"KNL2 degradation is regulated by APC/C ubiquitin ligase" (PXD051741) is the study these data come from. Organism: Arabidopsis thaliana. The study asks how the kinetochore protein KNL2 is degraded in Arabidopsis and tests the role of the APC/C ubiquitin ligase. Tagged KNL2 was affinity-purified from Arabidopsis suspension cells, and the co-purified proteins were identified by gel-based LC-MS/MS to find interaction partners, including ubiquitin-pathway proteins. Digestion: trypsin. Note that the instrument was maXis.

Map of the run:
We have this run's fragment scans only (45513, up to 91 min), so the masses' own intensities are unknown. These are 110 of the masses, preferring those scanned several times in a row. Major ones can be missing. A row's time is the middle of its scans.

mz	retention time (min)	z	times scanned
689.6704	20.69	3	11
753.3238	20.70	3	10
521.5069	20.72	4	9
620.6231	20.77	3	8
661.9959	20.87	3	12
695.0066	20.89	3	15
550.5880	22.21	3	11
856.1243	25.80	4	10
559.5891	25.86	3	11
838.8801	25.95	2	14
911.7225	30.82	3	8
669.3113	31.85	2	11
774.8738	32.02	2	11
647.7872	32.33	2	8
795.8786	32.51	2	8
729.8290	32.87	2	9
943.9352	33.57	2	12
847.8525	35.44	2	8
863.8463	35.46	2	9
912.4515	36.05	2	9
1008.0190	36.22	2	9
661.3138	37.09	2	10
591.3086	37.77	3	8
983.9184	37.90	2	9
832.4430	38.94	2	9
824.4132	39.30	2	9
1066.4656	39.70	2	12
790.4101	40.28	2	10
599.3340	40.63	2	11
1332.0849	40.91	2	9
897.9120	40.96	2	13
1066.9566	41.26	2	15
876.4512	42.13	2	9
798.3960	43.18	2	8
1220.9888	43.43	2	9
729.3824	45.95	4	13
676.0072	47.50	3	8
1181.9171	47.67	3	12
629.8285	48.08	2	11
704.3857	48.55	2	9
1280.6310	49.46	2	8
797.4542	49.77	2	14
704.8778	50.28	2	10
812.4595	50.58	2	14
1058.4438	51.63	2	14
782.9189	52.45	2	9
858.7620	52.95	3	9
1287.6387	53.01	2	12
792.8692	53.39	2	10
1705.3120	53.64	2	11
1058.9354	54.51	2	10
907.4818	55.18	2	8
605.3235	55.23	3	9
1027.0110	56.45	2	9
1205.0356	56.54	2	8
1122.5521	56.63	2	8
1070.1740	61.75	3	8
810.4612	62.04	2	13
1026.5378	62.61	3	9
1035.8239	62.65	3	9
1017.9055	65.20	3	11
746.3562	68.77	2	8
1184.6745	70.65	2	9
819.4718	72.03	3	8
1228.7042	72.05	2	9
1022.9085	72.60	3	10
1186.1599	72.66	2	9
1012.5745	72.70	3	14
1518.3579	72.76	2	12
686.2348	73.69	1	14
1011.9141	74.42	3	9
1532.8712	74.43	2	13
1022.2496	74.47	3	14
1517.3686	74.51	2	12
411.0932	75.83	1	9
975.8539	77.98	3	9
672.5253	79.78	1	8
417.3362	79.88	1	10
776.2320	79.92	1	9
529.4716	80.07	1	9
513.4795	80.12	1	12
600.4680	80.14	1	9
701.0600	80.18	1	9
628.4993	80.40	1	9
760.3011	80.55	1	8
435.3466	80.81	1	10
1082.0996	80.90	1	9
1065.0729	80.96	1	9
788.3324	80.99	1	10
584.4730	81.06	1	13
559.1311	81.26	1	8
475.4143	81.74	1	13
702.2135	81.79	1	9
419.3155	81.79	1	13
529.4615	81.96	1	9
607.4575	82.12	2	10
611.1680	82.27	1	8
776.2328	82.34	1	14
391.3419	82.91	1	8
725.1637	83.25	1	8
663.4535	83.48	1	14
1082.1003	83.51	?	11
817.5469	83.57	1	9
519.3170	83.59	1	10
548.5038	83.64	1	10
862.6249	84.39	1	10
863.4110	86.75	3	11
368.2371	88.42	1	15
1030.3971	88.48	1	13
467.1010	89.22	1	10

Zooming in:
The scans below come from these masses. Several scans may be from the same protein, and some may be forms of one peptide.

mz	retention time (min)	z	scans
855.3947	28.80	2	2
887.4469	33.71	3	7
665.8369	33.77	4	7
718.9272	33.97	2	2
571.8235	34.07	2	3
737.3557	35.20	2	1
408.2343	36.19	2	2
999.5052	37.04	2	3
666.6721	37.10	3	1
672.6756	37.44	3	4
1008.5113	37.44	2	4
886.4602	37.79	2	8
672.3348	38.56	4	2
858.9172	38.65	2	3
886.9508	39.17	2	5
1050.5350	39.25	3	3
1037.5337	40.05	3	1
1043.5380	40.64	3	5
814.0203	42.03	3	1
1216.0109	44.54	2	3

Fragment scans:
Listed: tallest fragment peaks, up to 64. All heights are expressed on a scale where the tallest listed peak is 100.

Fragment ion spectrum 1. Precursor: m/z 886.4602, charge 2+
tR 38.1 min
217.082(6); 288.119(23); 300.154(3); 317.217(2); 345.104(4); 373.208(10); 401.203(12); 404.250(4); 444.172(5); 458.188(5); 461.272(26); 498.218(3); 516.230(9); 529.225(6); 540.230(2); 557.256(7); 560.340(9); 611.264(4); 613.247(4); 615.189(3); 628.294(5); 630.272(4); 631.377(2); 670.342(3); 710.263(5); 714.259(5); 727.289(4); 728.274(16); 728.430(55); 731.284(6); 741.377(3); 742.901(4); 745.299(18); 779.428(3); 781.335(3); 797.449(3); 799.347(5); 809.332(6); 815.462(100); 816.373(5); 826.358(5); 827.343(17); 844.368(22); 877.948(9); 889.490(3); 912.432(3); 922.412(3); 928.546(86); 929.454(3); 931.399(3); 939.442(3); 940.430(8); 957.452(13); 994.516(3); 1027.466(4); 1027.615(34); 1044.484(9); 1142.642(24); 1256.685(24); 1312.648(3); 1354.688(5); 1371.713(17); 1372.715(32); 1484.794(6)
Marked peaks: 317.217 y3; 404.250 y4; 461.272 y5; 560.340 y6; 631.377 y7; 728.430 y8; 815.462 y9; 928.546 y10; 1027.615 y11; 1142.642 y12; 1256.685 y13; 1371.713 y14; 1484.794 y15; 742.901 y15^2; 217.082 b2; 288.119 b3; 401.203 b4; 516.230 b5; 630.272 b6; 745.299 b7; 844.368 b8; 957.452 b9; 1044.484 b10; 797.449 y9-H2O; 1354.688 y14-NH3; 498.218 b5-H2O; 613.247 b6-NH3; 727.289 b7-H2O; 728.274 b7-NH3; 826.358 b8-H2O; 827.343 b8-NH3; 939.442 b9-H2O; 940.430 b9-NH3; 1027.466 b10-NH3; 373.208 a4; 816.373 a8; 929.454 a9; 877.948 p-NH3^2; 300.154 internal AID; 345.104 internal DND; 444.172 internal DNDV; 458.188 internal IDND
Rank 1: SEAIDNDVISPAVGSGIK
Assignment confidence: 99%
From: Kinetochore-associated protein KNL-2 homolog (KNL2, F4KCE9)

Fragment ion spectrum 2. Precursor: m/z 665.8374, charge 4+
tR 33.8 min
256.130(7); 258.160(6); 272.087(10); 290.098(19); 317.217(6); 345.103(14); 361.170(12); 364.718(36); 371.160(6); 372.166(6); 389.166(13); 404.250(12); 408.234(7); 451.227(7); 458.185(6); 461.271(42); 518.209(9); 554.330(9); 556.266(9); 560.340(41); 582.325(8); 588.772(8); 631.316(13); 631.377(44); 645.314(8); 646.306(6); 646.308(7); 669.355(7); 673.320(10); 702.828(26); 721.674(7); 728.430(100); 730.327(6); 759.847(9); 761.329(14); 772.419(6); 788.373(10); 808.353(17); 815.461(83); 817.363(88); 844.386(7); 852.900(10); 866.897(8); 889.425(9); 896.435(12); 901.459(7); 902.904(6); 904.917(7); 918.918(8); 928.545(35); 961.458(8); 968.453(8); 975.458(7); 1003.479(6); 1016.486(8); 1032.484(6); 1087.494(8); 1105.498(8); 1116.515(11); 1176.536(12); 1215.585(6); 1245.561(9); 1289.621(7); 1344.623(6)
Compared with scan 1, this peptide measures about 888.41 Da heavier. Recurring here: that scan's y3, y4, y5, y6, y7, y8, y9 and y10. Shifted by that mass: that scan's b2 to 1105.498 (b10 here), b3 to 1176.536 (b11 here), b4 to 1289.621 (b12 here).
Marked peaks: 317.217 y3; 404.250 y4; 461.271 y5; 560.340 y6; 631.377 y7; 728.430 y8; 364.718 y8^2; 815.461 y9; 408.234 y9^2; 928.545 y10; 290.098 b3; 389.166 b4; 518.209 b5; 646.306 b6; 761.329 b7; 889.425 b8; 1105.498 b10; 1176.536 b11; 588.772 b11^2; 1289.621 b12; 645.314 b12^2; 702.828 b13^2; 759.847 b14^2; 817.363 b15^2; 866.897 b16^2; 272.087 b3-H2O; 371.160 b4-H2O; 372.166 b7-H2O^2; 1087.494 b10-H2O; 808.353 b15-H2O^2; 361.170 a4; 256.130 internal SPA; 345.103 internal DND; 458.185 internal IDND
Rank 1: SSDVEKDKSEAIDNDVISPAVGSGIK
Assignment confidence: 99%
From: Kinetochore-associated protein KNL-2 homolog (KNL2, F4KCE9)

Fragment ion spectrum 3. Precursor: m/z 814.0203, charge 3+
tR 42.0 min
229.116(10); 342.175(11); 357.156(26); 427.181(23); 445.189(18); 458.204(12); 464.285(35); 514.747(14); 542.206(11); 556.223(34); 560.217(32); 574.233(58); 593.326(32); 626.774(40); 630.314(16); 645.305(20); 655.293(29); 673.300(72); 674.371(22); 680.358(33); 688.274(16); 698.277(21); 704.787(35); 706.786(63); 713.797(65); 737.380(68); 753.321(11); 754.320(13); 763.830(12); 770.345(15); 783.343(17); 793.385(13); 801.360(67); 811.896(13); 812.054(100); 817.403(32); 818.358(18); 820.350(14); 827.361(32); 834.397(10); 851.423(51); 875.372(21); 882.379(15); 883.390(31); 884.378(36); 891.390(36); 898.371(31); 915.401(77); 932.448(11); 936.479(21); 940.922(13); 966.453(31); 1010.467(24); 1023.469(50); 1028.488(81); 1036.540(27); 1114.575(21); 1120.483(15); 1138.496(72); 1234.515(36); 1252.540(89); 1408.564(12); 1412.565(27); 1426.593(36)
Marked peaks: 464.285 y4; 593.326 y5; 680.358 y6; 737.380 y7; 851.423 y8; 966.453 y9; 1023.469 y10; 1138.496 y11; 1252.540 y12; 626.774 y12^2; 1412.565 y13; 706.786 y13^2; 820.350 y15^2; 884.378 y16^2; 229.116 b2; 445.189 b4; 574.233 b5; 673.300 b6; 801.360 b7; 915.401 b8; 1028.488 b9; 834.397 y8-NH3; 1120.483 y11-H2O; 698.277 y13-NH3^2; 754.320 y14-H2O^2; 875.372 y16-H2O^2; 427.181 b4-H2O; 556.223 b5-H2O; 655.293 b6-H2O; 783.343 b7-H2O; 898.371 b8-NH3; 1010.467 b9-H2O; 645.305 a6; 342.175 internal VQN
Rank 1: LDESEVQNLC[+57.0215]NDGDNGSEGFIK
Assignment confidence: 99%
From: Kinetochore-associated protein KNL-2 homolog (KNL2, F4KCE9)

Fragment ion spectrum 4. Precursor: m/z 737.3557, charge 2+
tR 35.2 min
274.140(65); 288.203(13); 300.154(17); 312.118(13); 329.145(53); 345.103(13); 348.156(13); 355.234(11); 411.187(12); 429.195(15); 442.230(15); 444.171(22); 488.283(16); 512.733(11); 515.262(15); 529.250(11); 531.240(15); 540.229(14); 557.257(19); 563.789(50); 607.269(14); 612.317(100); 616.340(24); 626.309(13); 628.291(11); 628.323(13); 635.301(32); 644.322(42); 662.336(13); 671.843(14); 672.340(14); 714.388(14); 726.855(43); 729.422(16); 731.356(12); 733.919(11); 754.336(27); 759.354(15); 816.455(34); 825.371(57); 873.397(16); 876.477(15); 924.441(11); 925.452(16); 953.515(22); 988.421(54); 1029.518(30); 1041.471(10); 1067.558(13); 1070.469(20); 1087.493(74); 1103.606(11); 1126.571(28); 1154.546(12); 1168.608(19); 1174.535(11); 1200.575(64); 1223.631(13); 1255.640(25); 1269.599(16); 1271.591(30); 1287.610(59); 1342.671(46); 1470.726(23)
Marked peaks: 274.140 y3; 531.240 b5; 644.322 b6; 759.354 b7; 873.397 b8; 988.421 b9; 1087.493 b10; 1200.575 b11; 1287.610 b12; 626.309 b6-H2O; 1070.469 b10-NH3; 1269.599 b12-H2O; 635.301 b12-H2O^2; 731.356 a7; 300.154 internal AID; 329.145 internal NDV; 345.103 internal DND; 429.195 internal EAID; 442.230 internal NDVI; 444.171 internal DNDV
Rank 1: DKSEAIDNDVISPA
Assignment confidence: 99%
From: Kinetochore-associated protein KNL-2 homolog (KNL2, F4KCE9)

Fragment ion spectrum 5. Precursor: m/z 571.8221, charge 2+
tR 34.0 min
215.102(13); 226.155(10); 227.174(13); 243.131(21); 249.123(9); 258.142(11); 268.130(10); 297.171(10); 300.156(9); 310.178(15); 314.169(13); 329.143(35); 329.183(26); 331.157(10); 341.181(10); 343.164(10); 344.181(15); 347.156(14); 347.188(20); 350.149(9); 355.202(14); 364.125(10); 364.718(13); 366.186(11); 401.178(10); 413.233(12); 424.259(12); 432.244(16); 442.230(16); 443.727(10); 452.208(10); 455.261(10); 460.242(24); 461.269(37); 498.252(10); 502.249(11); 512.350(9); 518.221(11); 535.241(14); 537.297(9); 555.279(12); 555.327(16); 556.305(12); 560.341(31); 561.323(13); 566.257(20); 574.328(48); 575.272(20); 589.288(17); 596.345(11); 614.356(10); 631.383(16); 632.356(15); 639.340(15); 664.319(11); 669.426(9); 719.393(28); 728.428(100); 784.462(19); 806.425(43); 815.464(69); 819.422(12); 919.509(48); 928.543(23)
Compared with scan 1, this peptide measures about 629.28 Da lighter. Recurring here: scan 1's y5, y6, y7, y8, y9 and y10.
Marked peaks: 461.269 y5; 560.341 y6; 631.383 y7; 728.428 y8; 364.718 y8^2; 815.464 y9; 928.543 y10; 215.102 b2; 614.356 y7-NH3; 310.178 b3-H2O; 258.142 internal SGI
Rank 1: DVISPAVGSGIK
Assignment confidence: 99%
From: Kinetochore-associated protein KNL-2 homolog (KNL2, F4KCE9)

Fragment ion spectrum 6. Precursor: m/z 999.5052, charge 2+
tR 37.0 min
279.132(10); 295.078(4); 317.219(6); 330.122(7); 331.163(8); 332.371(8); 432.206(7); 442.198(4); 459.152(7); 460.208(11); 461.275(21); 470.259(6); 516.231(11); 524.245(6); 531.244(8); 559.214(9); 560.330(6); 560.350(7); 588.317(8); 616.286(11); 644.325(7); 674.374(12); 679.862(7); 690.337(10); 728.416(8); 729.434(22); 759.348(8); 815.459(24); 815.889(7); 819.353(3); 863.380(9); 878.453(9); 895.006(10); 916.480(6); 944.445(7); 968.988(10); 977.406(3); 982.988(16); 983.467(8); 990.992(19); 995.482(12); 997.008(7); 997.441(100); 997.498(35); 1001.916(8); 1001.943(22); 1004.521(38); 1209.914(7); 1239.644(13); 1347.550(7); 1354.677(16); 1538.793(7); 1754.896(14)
Compared with scan 1, the neutral mass is about 226.09 Da heavier. Recurring here: scan 1's y3, y5, y6, y8 and y9.
Marked peaks: 317.219 y3; 461.275 y5; 560.350 y6; 728.416 y8; 815.459 y9; 1239.644 y13; 1354.677 y14; 1538.793 y16; 1754.896 y18; 331.163 b3; 460.208 b4; 531.244 b5; 644.325 b6; 759.348 b7; 442.198 b4-H2O; 432.206 a4; 990.992 p-NH3^2
Rank 1: DKSEAIDN[-17.0265]DVISPAVGSGIK
Assignment confidence: 70%
Other contenders: other (prob. 30%)
From: Kinetochore-associated protein KNL-2 homolog (KNL2, F4KCE9), if the peptide is right

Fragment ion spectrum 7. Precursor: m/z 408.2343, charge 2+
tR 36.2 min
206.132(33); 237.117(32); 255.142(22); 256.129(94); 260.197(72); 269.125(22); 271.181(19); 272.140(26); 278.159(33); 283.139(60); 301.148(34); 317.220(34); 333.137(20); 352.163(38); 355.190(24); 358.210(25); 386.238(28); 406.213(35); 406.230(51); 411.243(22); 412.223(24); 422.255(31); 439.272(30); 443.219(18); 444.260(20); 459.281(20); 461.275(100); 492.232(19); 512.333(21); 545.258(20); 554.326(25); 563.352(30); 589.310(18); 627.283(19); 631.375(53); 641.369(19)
Against scan 1, the neutral mass is about 956.45 Da lighter. Recurring here: that scan's y3, y5 and y7.
Marked peaks: 260.197 y2; 317.220 y3; 461.275 y5; 631.375 y7; 256.129 b3; 412.223 b5; 386.238 y4-H2O
Rank 1: SPAVGSGIK
Assignment confidence: 98%
From: Kinetochore-associated protein KNL-2 homolog (KNL2, F4KCE9)

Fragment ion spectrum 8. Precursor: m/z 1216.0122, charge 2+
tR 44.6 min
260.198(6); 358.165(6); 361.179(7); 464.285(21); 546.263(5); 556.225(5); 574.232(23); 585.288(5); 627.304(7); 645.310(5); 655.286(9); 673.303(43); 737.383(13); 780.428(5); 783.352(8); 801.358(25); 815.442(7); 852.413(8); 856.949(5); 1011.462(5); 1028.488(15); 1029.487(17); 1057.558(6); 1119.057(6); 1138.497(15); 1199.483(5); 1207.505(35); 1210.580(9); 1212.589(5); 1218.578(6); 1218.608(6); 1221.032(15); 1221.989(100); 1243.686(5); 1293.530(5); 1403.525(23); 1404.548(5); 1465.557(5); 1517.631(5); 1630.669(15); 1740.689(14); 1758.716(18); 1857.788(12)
Marked peaks: 260.198 y2; 464.285 y4; 737.383 y7; 1138.497 y11; 1403.525 y13; 1630.669 y15; 1758.716 y16; 1857.788 y17; 358.165 b3; 574.232 b5; 673.303 b6; 801.358 b7; 1028.488 b9; 1293.530 b11; 1465.557 b13; 1740.689 y16-H2O; 556.225 b5-H2O; 655.286 b6-H2O; 783.352 b7-H2O; 1011.462 b9-NH3; 645.310 a6; 1207.505 p-NH3^2; 1029.487 b9 iso1
Rank 1: LDESEVQNLC[+47.9847]NDGDNGSEGFIK
Assignment confidence: 40%
Other contenders: other (prob. 60%)
From: Kinetochore-associated protein KNL-2 homolog (KNL2, F4KCE9), if the peptide is right

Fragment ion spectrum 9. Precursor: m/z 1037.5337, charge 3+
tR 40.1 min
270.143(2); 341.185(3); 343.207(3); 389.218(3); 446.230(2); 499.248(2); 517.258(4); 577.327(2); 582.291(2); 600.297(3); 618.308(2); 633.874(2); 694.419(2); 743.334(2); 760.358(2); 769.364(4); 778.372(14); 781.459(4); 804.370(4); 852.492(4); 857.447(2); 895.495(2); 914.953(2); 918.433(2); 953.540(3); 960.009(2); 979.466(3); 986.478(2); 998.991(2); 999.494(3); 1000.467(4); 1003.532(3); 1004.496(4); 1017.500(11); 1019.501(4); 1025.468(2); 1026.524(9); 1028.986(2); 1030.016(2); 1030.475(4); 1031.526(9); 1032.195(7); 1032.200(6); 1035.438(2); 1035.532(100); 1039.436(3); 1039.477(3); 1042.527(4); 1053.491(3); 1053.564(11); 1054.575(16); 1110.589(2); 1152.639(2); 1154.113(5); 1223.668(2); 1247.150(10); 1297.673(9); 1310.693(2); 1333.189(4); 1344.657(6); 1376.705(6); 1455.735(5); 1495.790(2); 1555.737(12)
Marked peaks: 694.419 y6; 781.459 y7; 852.492 y8; 953.540 y9; 1054.575 y10; 577.327 y11^2; 633.874 y12^2; 895.495 y17^2; 960.009 y18^2; 1003.532 y19^2; 1110.589 y21^2; 1154.113 y22^2; 1247.150 y24^2; 1297.673 y25^2; 1333.189 y26^2; 1376.705 y27^2; 1455.735 y29^2; 446.230 b5; 517.258 b6; 618.308 b7; 804.370 b9; 1004.496 b11; 270.143 b3-H2O; 341.185 b4-H2O; 499.248 b6-H2O; 600.297 b7-H2O; 986.478 b11-H2O; 1031.526 p-H2O^3
Rank 1: VTSASATGESLTSEQQN[-17.0265]GLLVTTASPHSLLK
Assignment confidence: 35%
Other contenders: VTSASATGESLTSEQ[-17.0265]QNGLLVTTASPHSLLK (prob. 20%); VTSASATGESLTSEQQ[-17.0265]NGLLVTTASPHSLLK (prob. 20%); other (prob. 25%)
From: Kinetochore-associated protein KNL-2 homolog (KNL2, F4KCE9), if the peptide is right

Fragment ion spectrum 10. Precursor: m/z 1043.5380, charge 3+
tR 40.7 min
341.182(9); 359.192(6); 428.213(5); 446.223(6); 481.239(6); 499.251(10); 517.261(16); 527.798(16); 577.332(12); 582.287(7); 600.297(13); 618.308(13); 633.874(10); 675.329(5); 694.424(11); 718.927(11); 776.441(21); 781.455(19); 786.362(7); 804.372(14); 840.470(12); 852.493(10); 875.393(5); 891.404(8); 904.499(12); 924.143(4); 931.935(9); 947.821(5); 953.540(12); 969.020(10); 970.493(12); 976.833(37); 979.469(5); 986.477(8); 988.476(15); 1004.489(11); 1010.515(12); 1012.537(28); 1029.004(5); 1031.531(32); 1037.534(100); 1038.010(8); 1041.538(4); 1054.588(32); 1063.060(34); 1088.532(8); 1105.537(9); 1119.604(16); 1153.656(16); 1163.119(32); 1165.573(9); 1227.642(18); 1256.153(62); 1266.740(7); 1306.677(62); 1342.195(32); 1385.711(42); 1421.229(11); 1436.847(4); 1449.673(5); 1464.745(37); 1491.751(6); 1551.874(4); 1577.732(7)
Marked peaks: 694.424 y6; 781.455 y7; 852.493 y8; 953.540 y9; 1054.588 y10; 527.798 y10^2; 1153.656 y11; 577.332 y11^2; 1266.740 y12; 633.874 y12^2; 1436.847 y14; 718.927 y14^2; 1551.874 y15; 776.441 y15^2; 840.470 y16^2; 904.499 y17^2; 969.020 y18^2; 1012.537 y19^2; 1063.060 y20^2; 1119.604 y21^2; 1163.119 y22^2; 1227.642 y23^2; 1256.153 y24^2; 1306.677 y25^2; 1342.195 y26^2; 1385.711 y27^2; 1421.229 y28^2; 947.821 y28^3; 1464.745 y29^2; 976.833 y29^3; 1010.515 y30^3; 359.192 b4; 446.223 b5; 517.261 b6; 618.308 b7; 675.329 b8; 804.372 b9; 891.404 b10; 1004.489 b11; 1105.537 b12; 1449.673 b15; 1577.732 b16; 1491.751 b30^2; 341.182 b4-H2O; 428.213 b5-H2O; 499.251 b6-H2O; 600.297 b7-H2O; 786.362 b9-H2O; 986.477 b11-H2O; 1037.534 p-H2O^3
Rank 1: VTSASATGESLTSEQQN[+0.9840]GLLVTTASPHSLLK
Assignment confidence: 99%
From: Kinetochore-associated protein KNL-2 homolog (KNL2, F4KCE9)

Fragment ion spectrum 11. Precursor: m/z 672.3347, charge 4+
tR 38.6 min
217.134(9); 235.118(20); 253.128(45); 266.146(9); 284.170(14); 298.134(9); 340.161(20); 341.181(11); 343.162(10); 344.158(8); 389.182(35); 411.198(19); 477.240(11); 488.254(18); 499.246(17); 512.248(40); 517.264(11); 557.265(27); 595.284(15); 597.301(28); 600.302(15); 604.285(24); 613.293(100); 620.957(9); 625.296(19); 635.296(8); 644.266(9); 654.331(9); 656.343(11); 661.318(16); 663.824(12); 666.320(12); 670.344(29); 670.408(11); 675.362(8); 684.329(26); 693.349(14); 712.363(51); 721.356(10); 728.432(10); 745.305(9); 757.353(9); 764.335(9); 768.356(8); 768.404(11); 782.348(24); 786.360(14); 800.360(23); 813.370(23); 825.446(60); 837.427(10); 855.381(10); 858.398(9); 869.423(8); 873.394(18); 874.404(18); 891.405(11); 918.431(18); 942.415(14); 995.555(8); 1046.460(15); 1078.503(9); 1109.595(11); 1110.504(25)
Compared with scan 10, the neutral mass is about 442.28 Da lighter. Shared peaks include that scan's b6 and b10. Shifted by that mass: that scan's y15 to 1109.595 (y11 here).
Marked peaks: 253.128 y2; 340.161 y3; 411.198 y4; 512.248 y5; 613.293 y6; 712.363 y7; 825.446 y8; 995.555 y10; 1109.595 y11; 517.264 b6; 891.405 b10; 235.118 y2-H2O; 595.284 y6-H2O; 341.181 b4-H2O; 499.246 b6-H2O; 600.302 b7-H2O; 786.360 b9-H2O; 873.394 b10-H2O; 874.404 b10-H2O iso1
Rank 1: VTSASATGESLTSEQQNGLLVTTASPH
Assignment confidence: 90%
From: Kinetochore-associated protein KNL-2 homolog (KNL2, F4KCE9)

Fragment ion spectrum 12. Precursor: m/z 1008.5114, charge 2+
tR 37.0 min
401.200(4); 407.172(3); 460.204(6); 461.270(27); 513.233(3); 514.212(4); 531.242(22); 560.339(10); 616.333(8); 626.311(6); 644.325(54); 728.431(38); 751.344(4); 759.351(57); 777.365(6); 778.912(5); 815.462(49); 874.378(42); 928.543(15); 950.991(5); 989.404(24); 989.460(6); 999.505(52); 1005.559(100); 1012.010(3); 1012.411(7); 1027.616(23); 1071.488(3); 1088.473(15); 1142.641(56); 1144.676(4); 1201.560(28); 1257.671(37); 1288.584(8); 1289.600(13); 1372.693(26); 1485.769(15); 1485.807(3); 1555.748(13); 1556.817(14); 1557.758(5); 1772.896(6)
Relative to scan 1, the neutral mass is about 244.10 Da heavier. Shared peaks include that scan's y5, y6, y8, y9, y10, y11 and y12. Shifted by that mass: scan 1's b6 to 874.378 (b8 here), b7 to 989.404 (b9 here), b8 to 1088.473 (b10 here), b9 to 1201.560 (b11 here), b10 to 1288.584 (b12 here).
Marked peaks: 461.270 y5; 560.339 y6; 728.431 y8; 815.462 y9; 928.543 y10; 1027.616 y11; 1142.641 y12; 1257.671 y13; 1372.693 y14; 1485.769 y15; 1556.817 y16; 778.912 y16^2; 1772.896 y18; 950.991 y19^2; 460.204 b4; 531.242 b5; 644.325 b6; 759.351 b7; 874.378 b8; 989.404 b9; 1088.473 b10; 1201.560 b11; 1288.584 b12; 1555.748 b15; 513.233 b5-H2O; 514.212 b5-NH3; 626.311 b6-H2O; 616.333 a6; 999.505 p-H2O^2; 401.200 internal SEAI
Rank 1: DKSEAIDN[+0.9840]DVISPAVGSGIK
Assignment confidence: 99%
From: Kinetochore-associated protein KNL-2 homolog (KNL2, F4KCE9)

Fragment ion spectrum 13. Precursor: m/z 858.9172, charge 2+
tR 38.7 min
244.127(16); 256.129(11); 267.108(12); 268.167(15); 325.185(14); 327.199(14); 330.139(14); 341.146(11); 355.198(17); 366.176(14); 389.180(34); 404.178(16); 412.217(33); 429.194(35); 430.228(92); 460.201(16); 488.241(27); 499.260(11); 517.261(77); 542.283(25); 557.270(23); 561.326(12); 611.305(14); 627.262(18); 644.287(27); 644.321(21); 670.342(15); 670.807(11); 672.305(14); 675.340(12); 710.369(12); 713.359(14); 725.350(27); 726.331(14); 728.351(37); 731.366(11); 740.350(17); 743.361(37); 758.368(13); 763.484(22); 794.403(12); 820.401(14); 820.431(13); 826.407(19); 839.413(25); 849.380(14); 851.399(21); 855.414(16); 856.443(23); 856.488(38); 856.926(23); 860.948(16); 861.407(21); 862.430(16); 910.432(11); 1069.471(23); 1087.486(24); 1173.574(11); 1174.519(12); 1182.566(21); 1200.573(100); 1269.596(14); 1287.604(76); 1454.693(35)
Against scan 4, the neutral mass is about 243.12 Da heavier. The peaks in common include scan 4's b6, b10, b11 and b12. Moved by the same mass: that scan's y3 to 517.261 (y6 here).
Marked peaks: 430.228 y5; 517.261 y6; 244.127 b2; 460.201 b4; 644.321 b6; 1087.486 b10; 1200.573 b11; 1287.604 b12; 728.351 b14^2; 412.217 y5-H2O; 1069.471 b10-H2O; 1182.566 b11-H2O; 1269.596 b12-H2O; 256.129 internal SPA; 325.185 internal PAVG; 355.198 internal SPAV; 429.194 internal EAID
Rank 1: DKSEAIDNDVISPAVGS
Assignment confidence: 90%
From: Kinetochore-associated protein KNL-2 homolog (KNL2, F4KCE9)

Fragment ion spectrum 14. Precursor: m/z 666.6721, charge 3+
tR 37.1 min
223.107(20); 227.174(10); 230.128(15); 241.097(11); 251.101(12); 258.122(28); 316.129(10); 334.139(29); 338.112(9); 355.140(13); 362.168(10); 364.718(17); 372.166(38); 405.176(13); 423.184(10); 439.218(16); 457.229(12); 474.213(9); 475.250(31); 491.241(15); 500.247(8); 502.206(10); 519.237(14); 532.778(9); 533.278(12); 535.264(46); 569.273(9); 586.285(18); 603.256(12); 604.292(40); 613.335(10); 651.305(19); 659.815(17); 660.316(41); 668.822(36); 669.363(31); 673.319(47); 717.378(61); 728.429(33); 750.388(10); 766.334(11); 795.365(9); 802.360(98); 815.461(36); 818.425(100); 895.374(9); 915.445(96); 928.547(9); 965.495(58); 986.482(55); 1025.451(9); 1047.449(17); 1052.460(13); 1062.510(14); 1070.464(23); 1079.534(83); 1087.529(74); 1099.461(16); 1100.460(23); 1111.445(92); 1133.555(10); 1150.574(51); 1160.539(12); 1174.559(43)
Marked peaks: 728.429 y8; 364.718 y8^2; 815.461 y9; 928.547 y10; 1070.464 b10; 1052.460 b10-H2O
Rank 1: DKSEAIDN[-17.0265]DVISPAVGSGIK
Assignment confidence: 35%
Other contenders: other (prob. 65%)
From: Kinetochore-associated protein KNL-2 homolog (KNL2, F4KCE9), if the peptide is right

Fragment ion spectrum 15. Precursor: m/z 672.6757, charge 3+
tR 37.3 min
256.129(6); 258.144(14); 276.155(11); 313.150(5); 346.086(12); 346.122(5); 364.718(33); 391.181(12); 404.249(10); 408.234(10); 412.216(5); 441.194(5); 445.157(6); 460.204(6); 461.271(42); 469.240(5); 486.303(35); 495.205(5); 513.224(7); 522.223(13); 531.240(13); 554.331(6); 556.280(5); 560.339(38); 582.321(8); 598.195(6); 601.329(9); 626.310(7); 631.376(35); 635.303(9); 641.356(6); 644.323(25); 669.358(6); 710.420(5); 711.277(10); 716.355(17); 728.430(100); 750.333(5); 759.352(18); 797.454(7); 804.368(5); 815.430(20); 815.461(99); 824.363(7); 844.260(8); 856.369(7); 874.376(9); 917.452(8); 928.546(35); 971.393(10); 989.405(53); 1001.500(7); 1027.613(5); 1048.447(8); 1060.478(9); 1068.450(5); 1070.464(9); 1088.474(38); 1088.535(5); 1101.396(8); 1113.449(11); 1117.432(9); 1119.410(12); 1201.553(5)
Same neutral mass as scan 12, at another charge and at about the same time. The peaks in common include that scan's b10, b11, y5, y6, y8, y9, y10 and y11.
Marked peaks: 404.249 y4; 461.271 y5; 560.339 y6; 631.376 y7; 728.430 y8; 364.718 y8^2; 815.461 y9; 408.234 y9^2; 928.546 y10; 1027.613 y11; 460.204 b4; 531.240 b5; 644.323 b6; 759.352 b7; 874.376 b8; 989.405 b9; 495.205 b9^2; 1088.474 b10; 1201.553 b11; 710.420 y8-H2O; 797.454 y9-H2O; 313.150 b3-H2O; 513.224 b5-H2O; 626.310 b6-H2O; 856.369 b8-H2O; 971.393 b9-H2O; 1070.464 b10-H2O; 1060.478 a10; 256.129 internal SPA; 258.144 internal SGI; 346.086 internal DN[+0.9840]D; 412.216 internal PAVGS; 445.157 internal DN[+0.9840]DV; 469.240 internal PAVGSG
Rank 1: DKSEAIDN[+0.9840]DVISPAVGSGIK
Assignment confidence: 99%
From: Kinetochore-associated protein KNL-2 homolog (KNL2, F4KCE9)

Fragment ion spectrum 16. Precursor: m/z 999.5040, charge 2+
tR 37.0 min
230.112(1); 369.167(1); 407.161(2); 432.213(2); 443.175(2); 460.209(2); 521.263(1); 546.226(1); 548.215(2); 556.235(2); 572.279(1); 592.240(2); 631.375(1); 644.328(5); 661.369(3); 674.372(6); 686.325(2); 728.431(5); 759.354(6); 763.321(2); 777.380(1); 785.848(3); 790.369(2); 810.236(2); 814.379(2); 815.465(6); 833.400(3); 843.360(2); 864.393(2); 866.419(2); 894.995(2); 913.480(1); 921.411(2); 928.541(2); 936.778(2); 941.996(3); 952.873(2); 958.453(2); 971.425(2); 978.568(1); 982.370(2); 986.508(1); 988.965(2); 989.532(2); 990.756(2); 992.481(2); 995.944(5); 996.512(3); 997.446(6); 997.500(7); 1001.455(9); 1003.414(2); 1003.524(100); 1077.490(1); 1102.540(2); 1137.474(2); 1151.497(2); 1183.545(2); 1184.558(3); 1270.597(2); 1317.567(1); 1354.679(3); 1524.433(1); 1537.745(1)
Marked peaks: 631.375 y7; 728.431 y8; 815.465 y9; 928.541 y10; 1354.679 y14; 941.996 y19^2; 460.209 b4; 644.328 b6; 759.354 b7; 1183.545 b11; 1270.597 b12; 1537.745 b15; 443.175 b4-NH3; 432.213 a4
Rank 1: DKSEAIDN[-17.0265]DVISPAVGSGIK
Assignment confidence: 40%
Other contenders: other (prob. 60%)
From: Kinetochore-associated protein KNL-2 homolog (KNL2, F4KCE9), if the peptide is right

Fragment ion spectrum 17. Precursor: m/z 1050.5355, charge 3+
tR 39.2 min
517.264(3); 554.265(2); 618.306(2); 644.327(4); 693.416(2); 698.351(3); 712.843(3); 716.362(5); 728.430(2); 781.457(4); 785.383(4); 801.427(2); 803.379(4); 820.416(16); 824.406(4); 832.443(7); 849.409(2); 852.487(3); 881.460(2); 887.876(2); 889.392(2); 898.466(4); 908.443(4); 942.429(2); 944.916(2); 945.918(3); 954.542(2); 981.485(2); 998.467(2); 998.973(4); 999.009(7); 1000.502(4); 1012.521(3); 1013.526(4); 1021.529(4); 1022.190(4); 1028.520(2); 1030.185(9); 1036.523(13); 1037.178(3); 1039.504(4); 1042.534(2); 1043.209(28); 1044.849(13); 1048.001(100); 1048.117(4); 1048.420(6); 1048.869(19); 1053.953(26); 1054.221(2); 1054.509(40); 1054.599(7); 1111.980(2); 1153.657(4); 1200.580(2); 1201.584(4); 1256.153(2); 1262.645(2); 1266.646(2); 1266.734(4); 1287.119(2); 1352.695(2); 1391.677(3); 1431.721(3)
Marked peaks: 781.457 y7; 852.487 y8; 1054.599 y10; 1153.657 y11; 1266.734 y12; 1266.646 y24^2; 1352.695 y26^2; 1431.721 y28^2; 517.264 b6; 618.306 b7; 1044.849 p-NH3^3
Rank 1: VTSASATGESLTSEQQNGLLVTTASPHSLLK and a sodium ion in place of a proton (+21.982 Da), position not fixed by the fragments
Assignment confidence: 40%
Other contenders: other (prob. 60%)
From: Kinetochore-associated protein KNL-2 homolog (KNL2, F4KCE9), if the peptide is right

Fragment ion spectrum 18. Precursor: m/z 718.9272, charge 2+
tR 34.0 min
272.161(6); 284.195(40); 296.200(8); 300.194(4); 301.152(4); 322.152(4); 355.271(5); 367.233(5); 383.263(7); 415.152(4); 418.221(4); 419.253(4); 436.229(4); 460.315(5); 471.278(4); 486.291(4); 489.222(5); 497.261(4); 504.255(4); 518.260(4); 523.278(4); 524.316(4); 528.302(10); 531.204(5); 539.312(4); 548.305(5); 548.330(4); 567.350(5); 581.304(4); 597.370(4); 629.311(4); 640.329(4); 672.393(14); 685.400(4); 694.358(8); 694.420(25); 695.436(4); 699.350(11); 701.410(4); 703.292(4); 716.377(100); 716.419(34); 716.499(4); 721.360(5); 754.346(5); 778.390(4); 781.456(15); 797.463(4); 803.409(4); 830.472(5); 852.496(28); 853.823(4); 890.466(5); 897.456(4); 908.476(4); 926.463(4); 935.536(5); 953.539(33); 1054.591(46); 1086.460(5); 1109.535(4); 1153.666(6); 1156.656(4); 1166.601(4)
Compared with scan 10, the neutral mass is about 1691.75 Da lighter. Shared peaks include that scan's y6, y7, y8, y9, y10 and y11.
Marked peaks: 460.315 y4; 597.370 y5; 694.420 y6; 781.456 y7; 852.496 y8; 953.539 y9; 1054.591 y10; 1153.666 y11; 284.195 b3; 383.263 b4; 355.271 y3-H2O; 935.536 y9-H2O; 567.350 b6-H2O; 322.152 internal SPH
Rank 1: GLLVTTASPHSLLK
Assignment confidence: 99%
From: Kinetochore-associated protein KNL-2 homolog (KNL2, F4KCE9)

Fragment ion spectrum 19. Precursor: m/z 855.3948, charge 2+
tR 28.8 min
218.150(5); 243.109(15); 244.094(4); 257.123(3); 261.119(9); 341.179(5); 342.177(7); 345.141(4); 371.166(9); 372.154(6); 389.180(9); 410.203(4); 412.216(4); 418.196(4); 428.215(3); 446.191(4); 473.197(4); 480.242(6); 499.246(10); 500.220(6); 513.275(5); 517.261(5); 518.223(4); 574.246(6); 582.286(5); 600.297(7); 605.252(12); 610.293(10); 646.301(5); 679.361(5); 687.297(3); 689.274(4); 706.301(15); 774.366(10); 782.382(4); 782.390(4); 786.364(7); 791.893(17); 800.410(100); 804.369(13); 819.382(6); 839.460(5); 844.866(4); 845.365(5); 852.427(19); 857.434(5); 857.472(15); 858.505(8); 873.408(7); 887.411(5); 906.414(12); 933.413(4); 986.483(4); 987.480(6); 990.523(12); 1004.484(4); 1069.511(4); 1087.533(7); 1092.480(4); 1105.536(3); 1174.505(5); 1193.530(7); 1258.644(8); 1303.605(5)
Against scan 10, this peptide measures about 1418.82 Da lighter. Recurring here: scan 10's b6, b9, b11 and b12.
Marked peaks: 261.119 y2; 389.180 y3; 518.223 y4; 605.252 y5; 706.301 y6; 819.382 y7; 906.414 y8; 1092.480 y10; 1193.530 y11; 517.261 b6; 804.369 b9; 1004.484 b11; 1105.536 b12; 243.109 y2-H2O; 244.094 y2-NH3; 371.166 y3-H2O; 372.154 y3-NH3; 689.274 y6-NH3; 341.179 b4-H2O; 428.215 b5-H2O; 499.246 b6-H2O; 600.297 b7-H2O; 786.364 b9-H2O; 986.483 b11-H2O; 1087.533 b12-H2O; 1303.605 b14-H2O; 345.141 internal SEQ; 446.191 internal TSEQ; 473.197 internal SEQQ
Rank 1: VTSASATGESLTSEQQN
Assignment confidence: 99%
From: Kinetochore-associated protein KNL-2 homolog (KNL2, F4KCE9)

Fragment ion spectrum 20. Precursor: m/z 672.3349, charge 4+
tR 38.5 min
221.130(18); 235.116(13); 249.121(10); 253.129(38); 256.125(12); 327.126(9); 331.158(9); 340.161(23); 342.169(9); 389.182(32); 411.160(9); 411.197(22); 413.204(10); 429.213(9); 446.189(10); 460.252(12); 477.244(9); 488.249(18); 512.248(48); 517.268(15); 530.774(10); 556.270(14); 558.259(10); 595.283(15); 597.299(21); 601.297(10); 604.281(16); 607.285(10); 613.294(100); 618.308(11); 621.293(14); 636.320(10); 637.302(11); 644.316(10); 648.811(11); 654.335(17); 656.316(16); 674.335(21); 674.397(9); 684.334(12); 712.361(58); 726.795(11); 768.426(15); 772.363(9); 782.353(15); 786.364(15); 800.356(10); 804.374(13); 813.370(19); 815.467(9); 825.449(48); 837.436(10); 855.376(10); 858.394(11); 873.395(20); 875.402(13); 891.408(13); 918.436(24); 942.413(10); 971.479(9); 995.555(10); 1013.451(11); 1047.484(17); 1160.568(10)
The same precursor as scan 11 and at about the same time. Shared peaks include that scan's y2, y3, y4, y5, y6, y7, y8 and y10.
Marked peaks: 253.129 y2; 340.161 y3; 411.197 y4; 512.248 y5; 613.294 y6; 712.361 y7; 825.449 y8; 995.555 y10; 517.268 b6; 618.308 b7; 804.374 b9; 891.408 b10; 595.283 y6-H2O; 786.364 b9-H2O; 873.395 b10-H2O; 446.189 internal TSEQ
Rank 1: VTSASATGESLTSEQQNGLLVTTASPH
Assignment confidence: 90%
From: Kinetochore-associated protein KNL-2 homolog (KNL2, F4KCE9)

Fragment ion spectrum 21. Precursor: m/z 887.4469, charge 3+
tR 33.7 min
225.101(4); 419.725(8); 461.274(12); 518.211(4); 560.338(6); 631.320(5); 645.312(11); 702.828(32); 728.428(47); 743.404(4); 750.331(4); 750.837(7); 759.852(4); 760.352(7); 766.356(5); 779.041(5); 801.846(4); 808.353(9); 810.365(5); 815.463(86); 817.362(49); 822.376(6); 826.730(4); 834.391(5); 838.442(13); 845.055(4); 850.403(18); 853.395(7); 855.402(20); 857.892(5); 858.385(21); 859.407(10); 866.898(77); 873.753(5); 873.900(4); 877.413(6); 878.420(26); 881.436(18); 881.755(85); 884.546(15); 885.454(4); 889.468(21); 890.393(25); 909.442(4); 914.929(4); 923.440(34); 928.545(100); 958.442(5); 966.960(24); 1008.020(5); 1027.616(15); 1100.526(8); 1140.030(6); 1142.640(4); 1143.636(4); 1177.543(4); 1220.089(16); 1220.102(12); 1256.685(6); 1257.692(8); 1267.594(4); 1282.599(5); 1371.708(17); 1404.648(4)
The same neutral mass as scan 2, in a different charge state and at about the same time. Recurring here: that scan's b14^2, b15^2, b16^2, y5, y6, y8, y9 and y10.
Marked peaks: 461.274 y5; 560.338 y6; 728.428 y8; 815.463 y9; 928.545 y10; 1027.616 y11; 1142.640 y12; 1256.685 y13; 1371.708 y14; 1008.020 y20^2; 518.211 b5; 645.312 b12^2; 1404.648 b13; 702.828 b13^2; 759.852 b14^2; 817.362 b15^2; 866.898 b16^2; 923.440 b17^2; 966.960 b18^2; 1100.526 b21^2; 958.442 b9-H2O; 750.837 b14-H2O^2; 808.353 b15-H2O^2; 857.892 b16-H2O^2; 858.385 b16-NH3^2; 914.929 b17-NH3^2; 881.436 p-H2O^3; 760.352 b14^2 iso1; 1143.636 y12 iso1; 1257.692 y13 iso1
Rank 1: SSDVEKDKSEAIDNDVISPAVGSGIK
Assignment confidence: 90%
From: Kinetochore-associated protein KNL-2 homolog (KNL2, F4KCE9)

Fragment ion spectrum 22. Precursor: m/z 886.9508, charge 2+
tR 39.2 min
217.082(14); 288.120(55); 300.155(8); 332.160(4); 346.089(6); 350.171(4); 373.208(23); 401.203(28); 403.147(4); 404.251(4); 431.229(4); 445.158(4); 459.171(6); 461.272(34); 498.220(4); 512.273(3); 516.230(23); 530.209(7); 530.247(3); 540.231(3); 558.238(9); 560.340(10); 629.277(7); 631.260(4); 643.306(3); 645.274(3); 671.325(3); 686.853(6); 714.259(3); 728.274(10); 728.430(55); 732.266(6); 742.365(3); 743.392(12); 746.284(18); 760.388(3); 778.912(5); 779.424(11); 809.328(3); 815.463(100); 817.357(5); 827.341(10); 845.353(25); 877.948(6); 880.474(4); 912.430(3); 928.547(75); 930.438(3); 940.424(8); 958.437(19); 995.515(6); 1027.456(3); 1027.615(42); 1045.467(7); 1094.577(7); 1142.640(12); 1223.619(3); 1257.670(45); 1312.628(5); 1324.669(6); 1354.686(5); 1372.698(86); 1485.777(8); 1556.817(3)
Against scan 1, the neutral mass is about 0.98 Da heavier. Recurring here: that scan's y4, y5, y6, y8, y9, y10, y11 and y12. Moved by the same mass: scan 1's b6 to 631.260, b7 to 746.284, b8 to 845.353, b9 to 958.437, b10 to 1045.467.
Marked peaks: 404.251 y4; 461.272 y5; 560.340 y6; 728.430 y8; 815.463 y9; 928.547 y10; 1027.615 y11; 1142.640 y12; 1257.670 y13; 1372.698 y14; 686.853 y14^2; 1485.777 y15; 743.392 y15^2; 1556.817 y16; 778.912 y16^2; 217.082 b2; 288.120 b3; 401.203 b4; 516.230 b5; 631.260 b6; 746.284 b7; 845.353 b8; 958.437 b9; 1045.467 b10; 1312.628 b13; 1354.686 y14-H2O; 498.220 b5-H2O; 728.274 b7-H2O; 827.341 b8-H2O; 940.424 b9-H2O; 1027.456 b10-H2O; 373.208 a4; 817.357 a8; 930.438 a9; 877.948 p-H2O^2; 300.155 internal AID; 346.089 internal DN[+0.9840]D; 445.158 internal DN[+0.9840]DV; 459.171 internal IDN[+0.9840]D
Rank 1: SEAIDN[+0.9840]DVISPAVGSGIK
Assignment confidence: 99%
From: Kinetochore-associated protein KNL-2 homolog (KNL2, F4KCE9)

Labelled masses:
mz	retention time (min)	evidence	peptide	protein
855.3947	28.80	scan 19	VTSASATGESLTSEQQN	KNL2
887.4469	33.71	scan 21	SSDVEKDKSEAIDNDVISPAVGSGIK	KNL2
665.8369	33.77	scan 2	SSDVEKDKSEAIDNDVISPAVGSGIK	KNL2
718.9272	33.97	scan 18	GLLVTTASPHSLLK	KNL2
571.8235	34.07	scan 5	DVISPAVGSGIK	KNL2
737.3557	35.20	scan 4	DKSEAIDNDVISPA	KNL2
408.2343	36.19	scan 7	SPAVGSGIK	KNL2
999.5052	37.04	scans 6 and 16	DKSEAIDN[-17.0265]DVISPAVGSGIK (uncertain)	KNL2, if the peptide is right
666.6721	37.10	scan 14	DKSEAIDN[-17.0265]DVISPAVGSGIK (only a guess)	KNL2, if the peptide is right
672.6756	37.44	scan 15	DKSEAIDN[+0.9840]DVISPAVGSGIK	KNL2
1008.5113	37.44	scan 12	DKSEAIDN[+0.9840]DVISPAVGSGIK	KNL2
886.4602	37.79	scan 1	SEAIDNDVISPAVGSGIK	KNL2
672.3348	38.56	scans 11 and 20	VTSASATGESLTSEQQNGLLVTTASPH	KNL2
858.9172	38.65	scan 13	DKSEAIDNDVISPAVGS	KNL2
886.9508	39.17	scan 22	SEAIDN[+0.9840]DVISPAVGSGIK	KNL2
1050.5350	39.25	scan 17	VTSASATGESLTSEQQNGLLVTTASPHSLLK and a sodium ion in place of a proton (+21.982 Da), position not fixed by the fragments (only a guess)	KNL2, if the peptide is right
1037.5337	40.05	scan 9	VTSASATGESLTSEQQN[-17.0265]GLLVTTASPHSLLK (only a guess)	KNL2, if the peptide is right
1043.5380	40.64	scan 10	VTSASATGESLTSEQQN[+0.9840]GLLVTTASPHSLLK	KNL2
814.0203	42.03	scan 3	LDESEVQNLC[+57.0215]NDGDNGSEGFIK	KNL2
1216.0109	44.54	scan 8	LDESEVQNLC[+47.9847]NDGDNGSEGFIK (only a guess)	KNL2, if the peptide is right

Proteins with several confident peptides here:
- Scans 1, 2, 3, 4, 5, 7, 10, 11, 12, 13, 15, 18, 19, 20, 21 and 22: 12 peptides of Kinetochore-associated protein KNL-2 homolog (KNL2, F4KCE9). These scans cover residues 243-264, 267-292 and 302-332 of its 598 residues. Scans 6, 8, 9, 14, 16 and 17 may belong here too.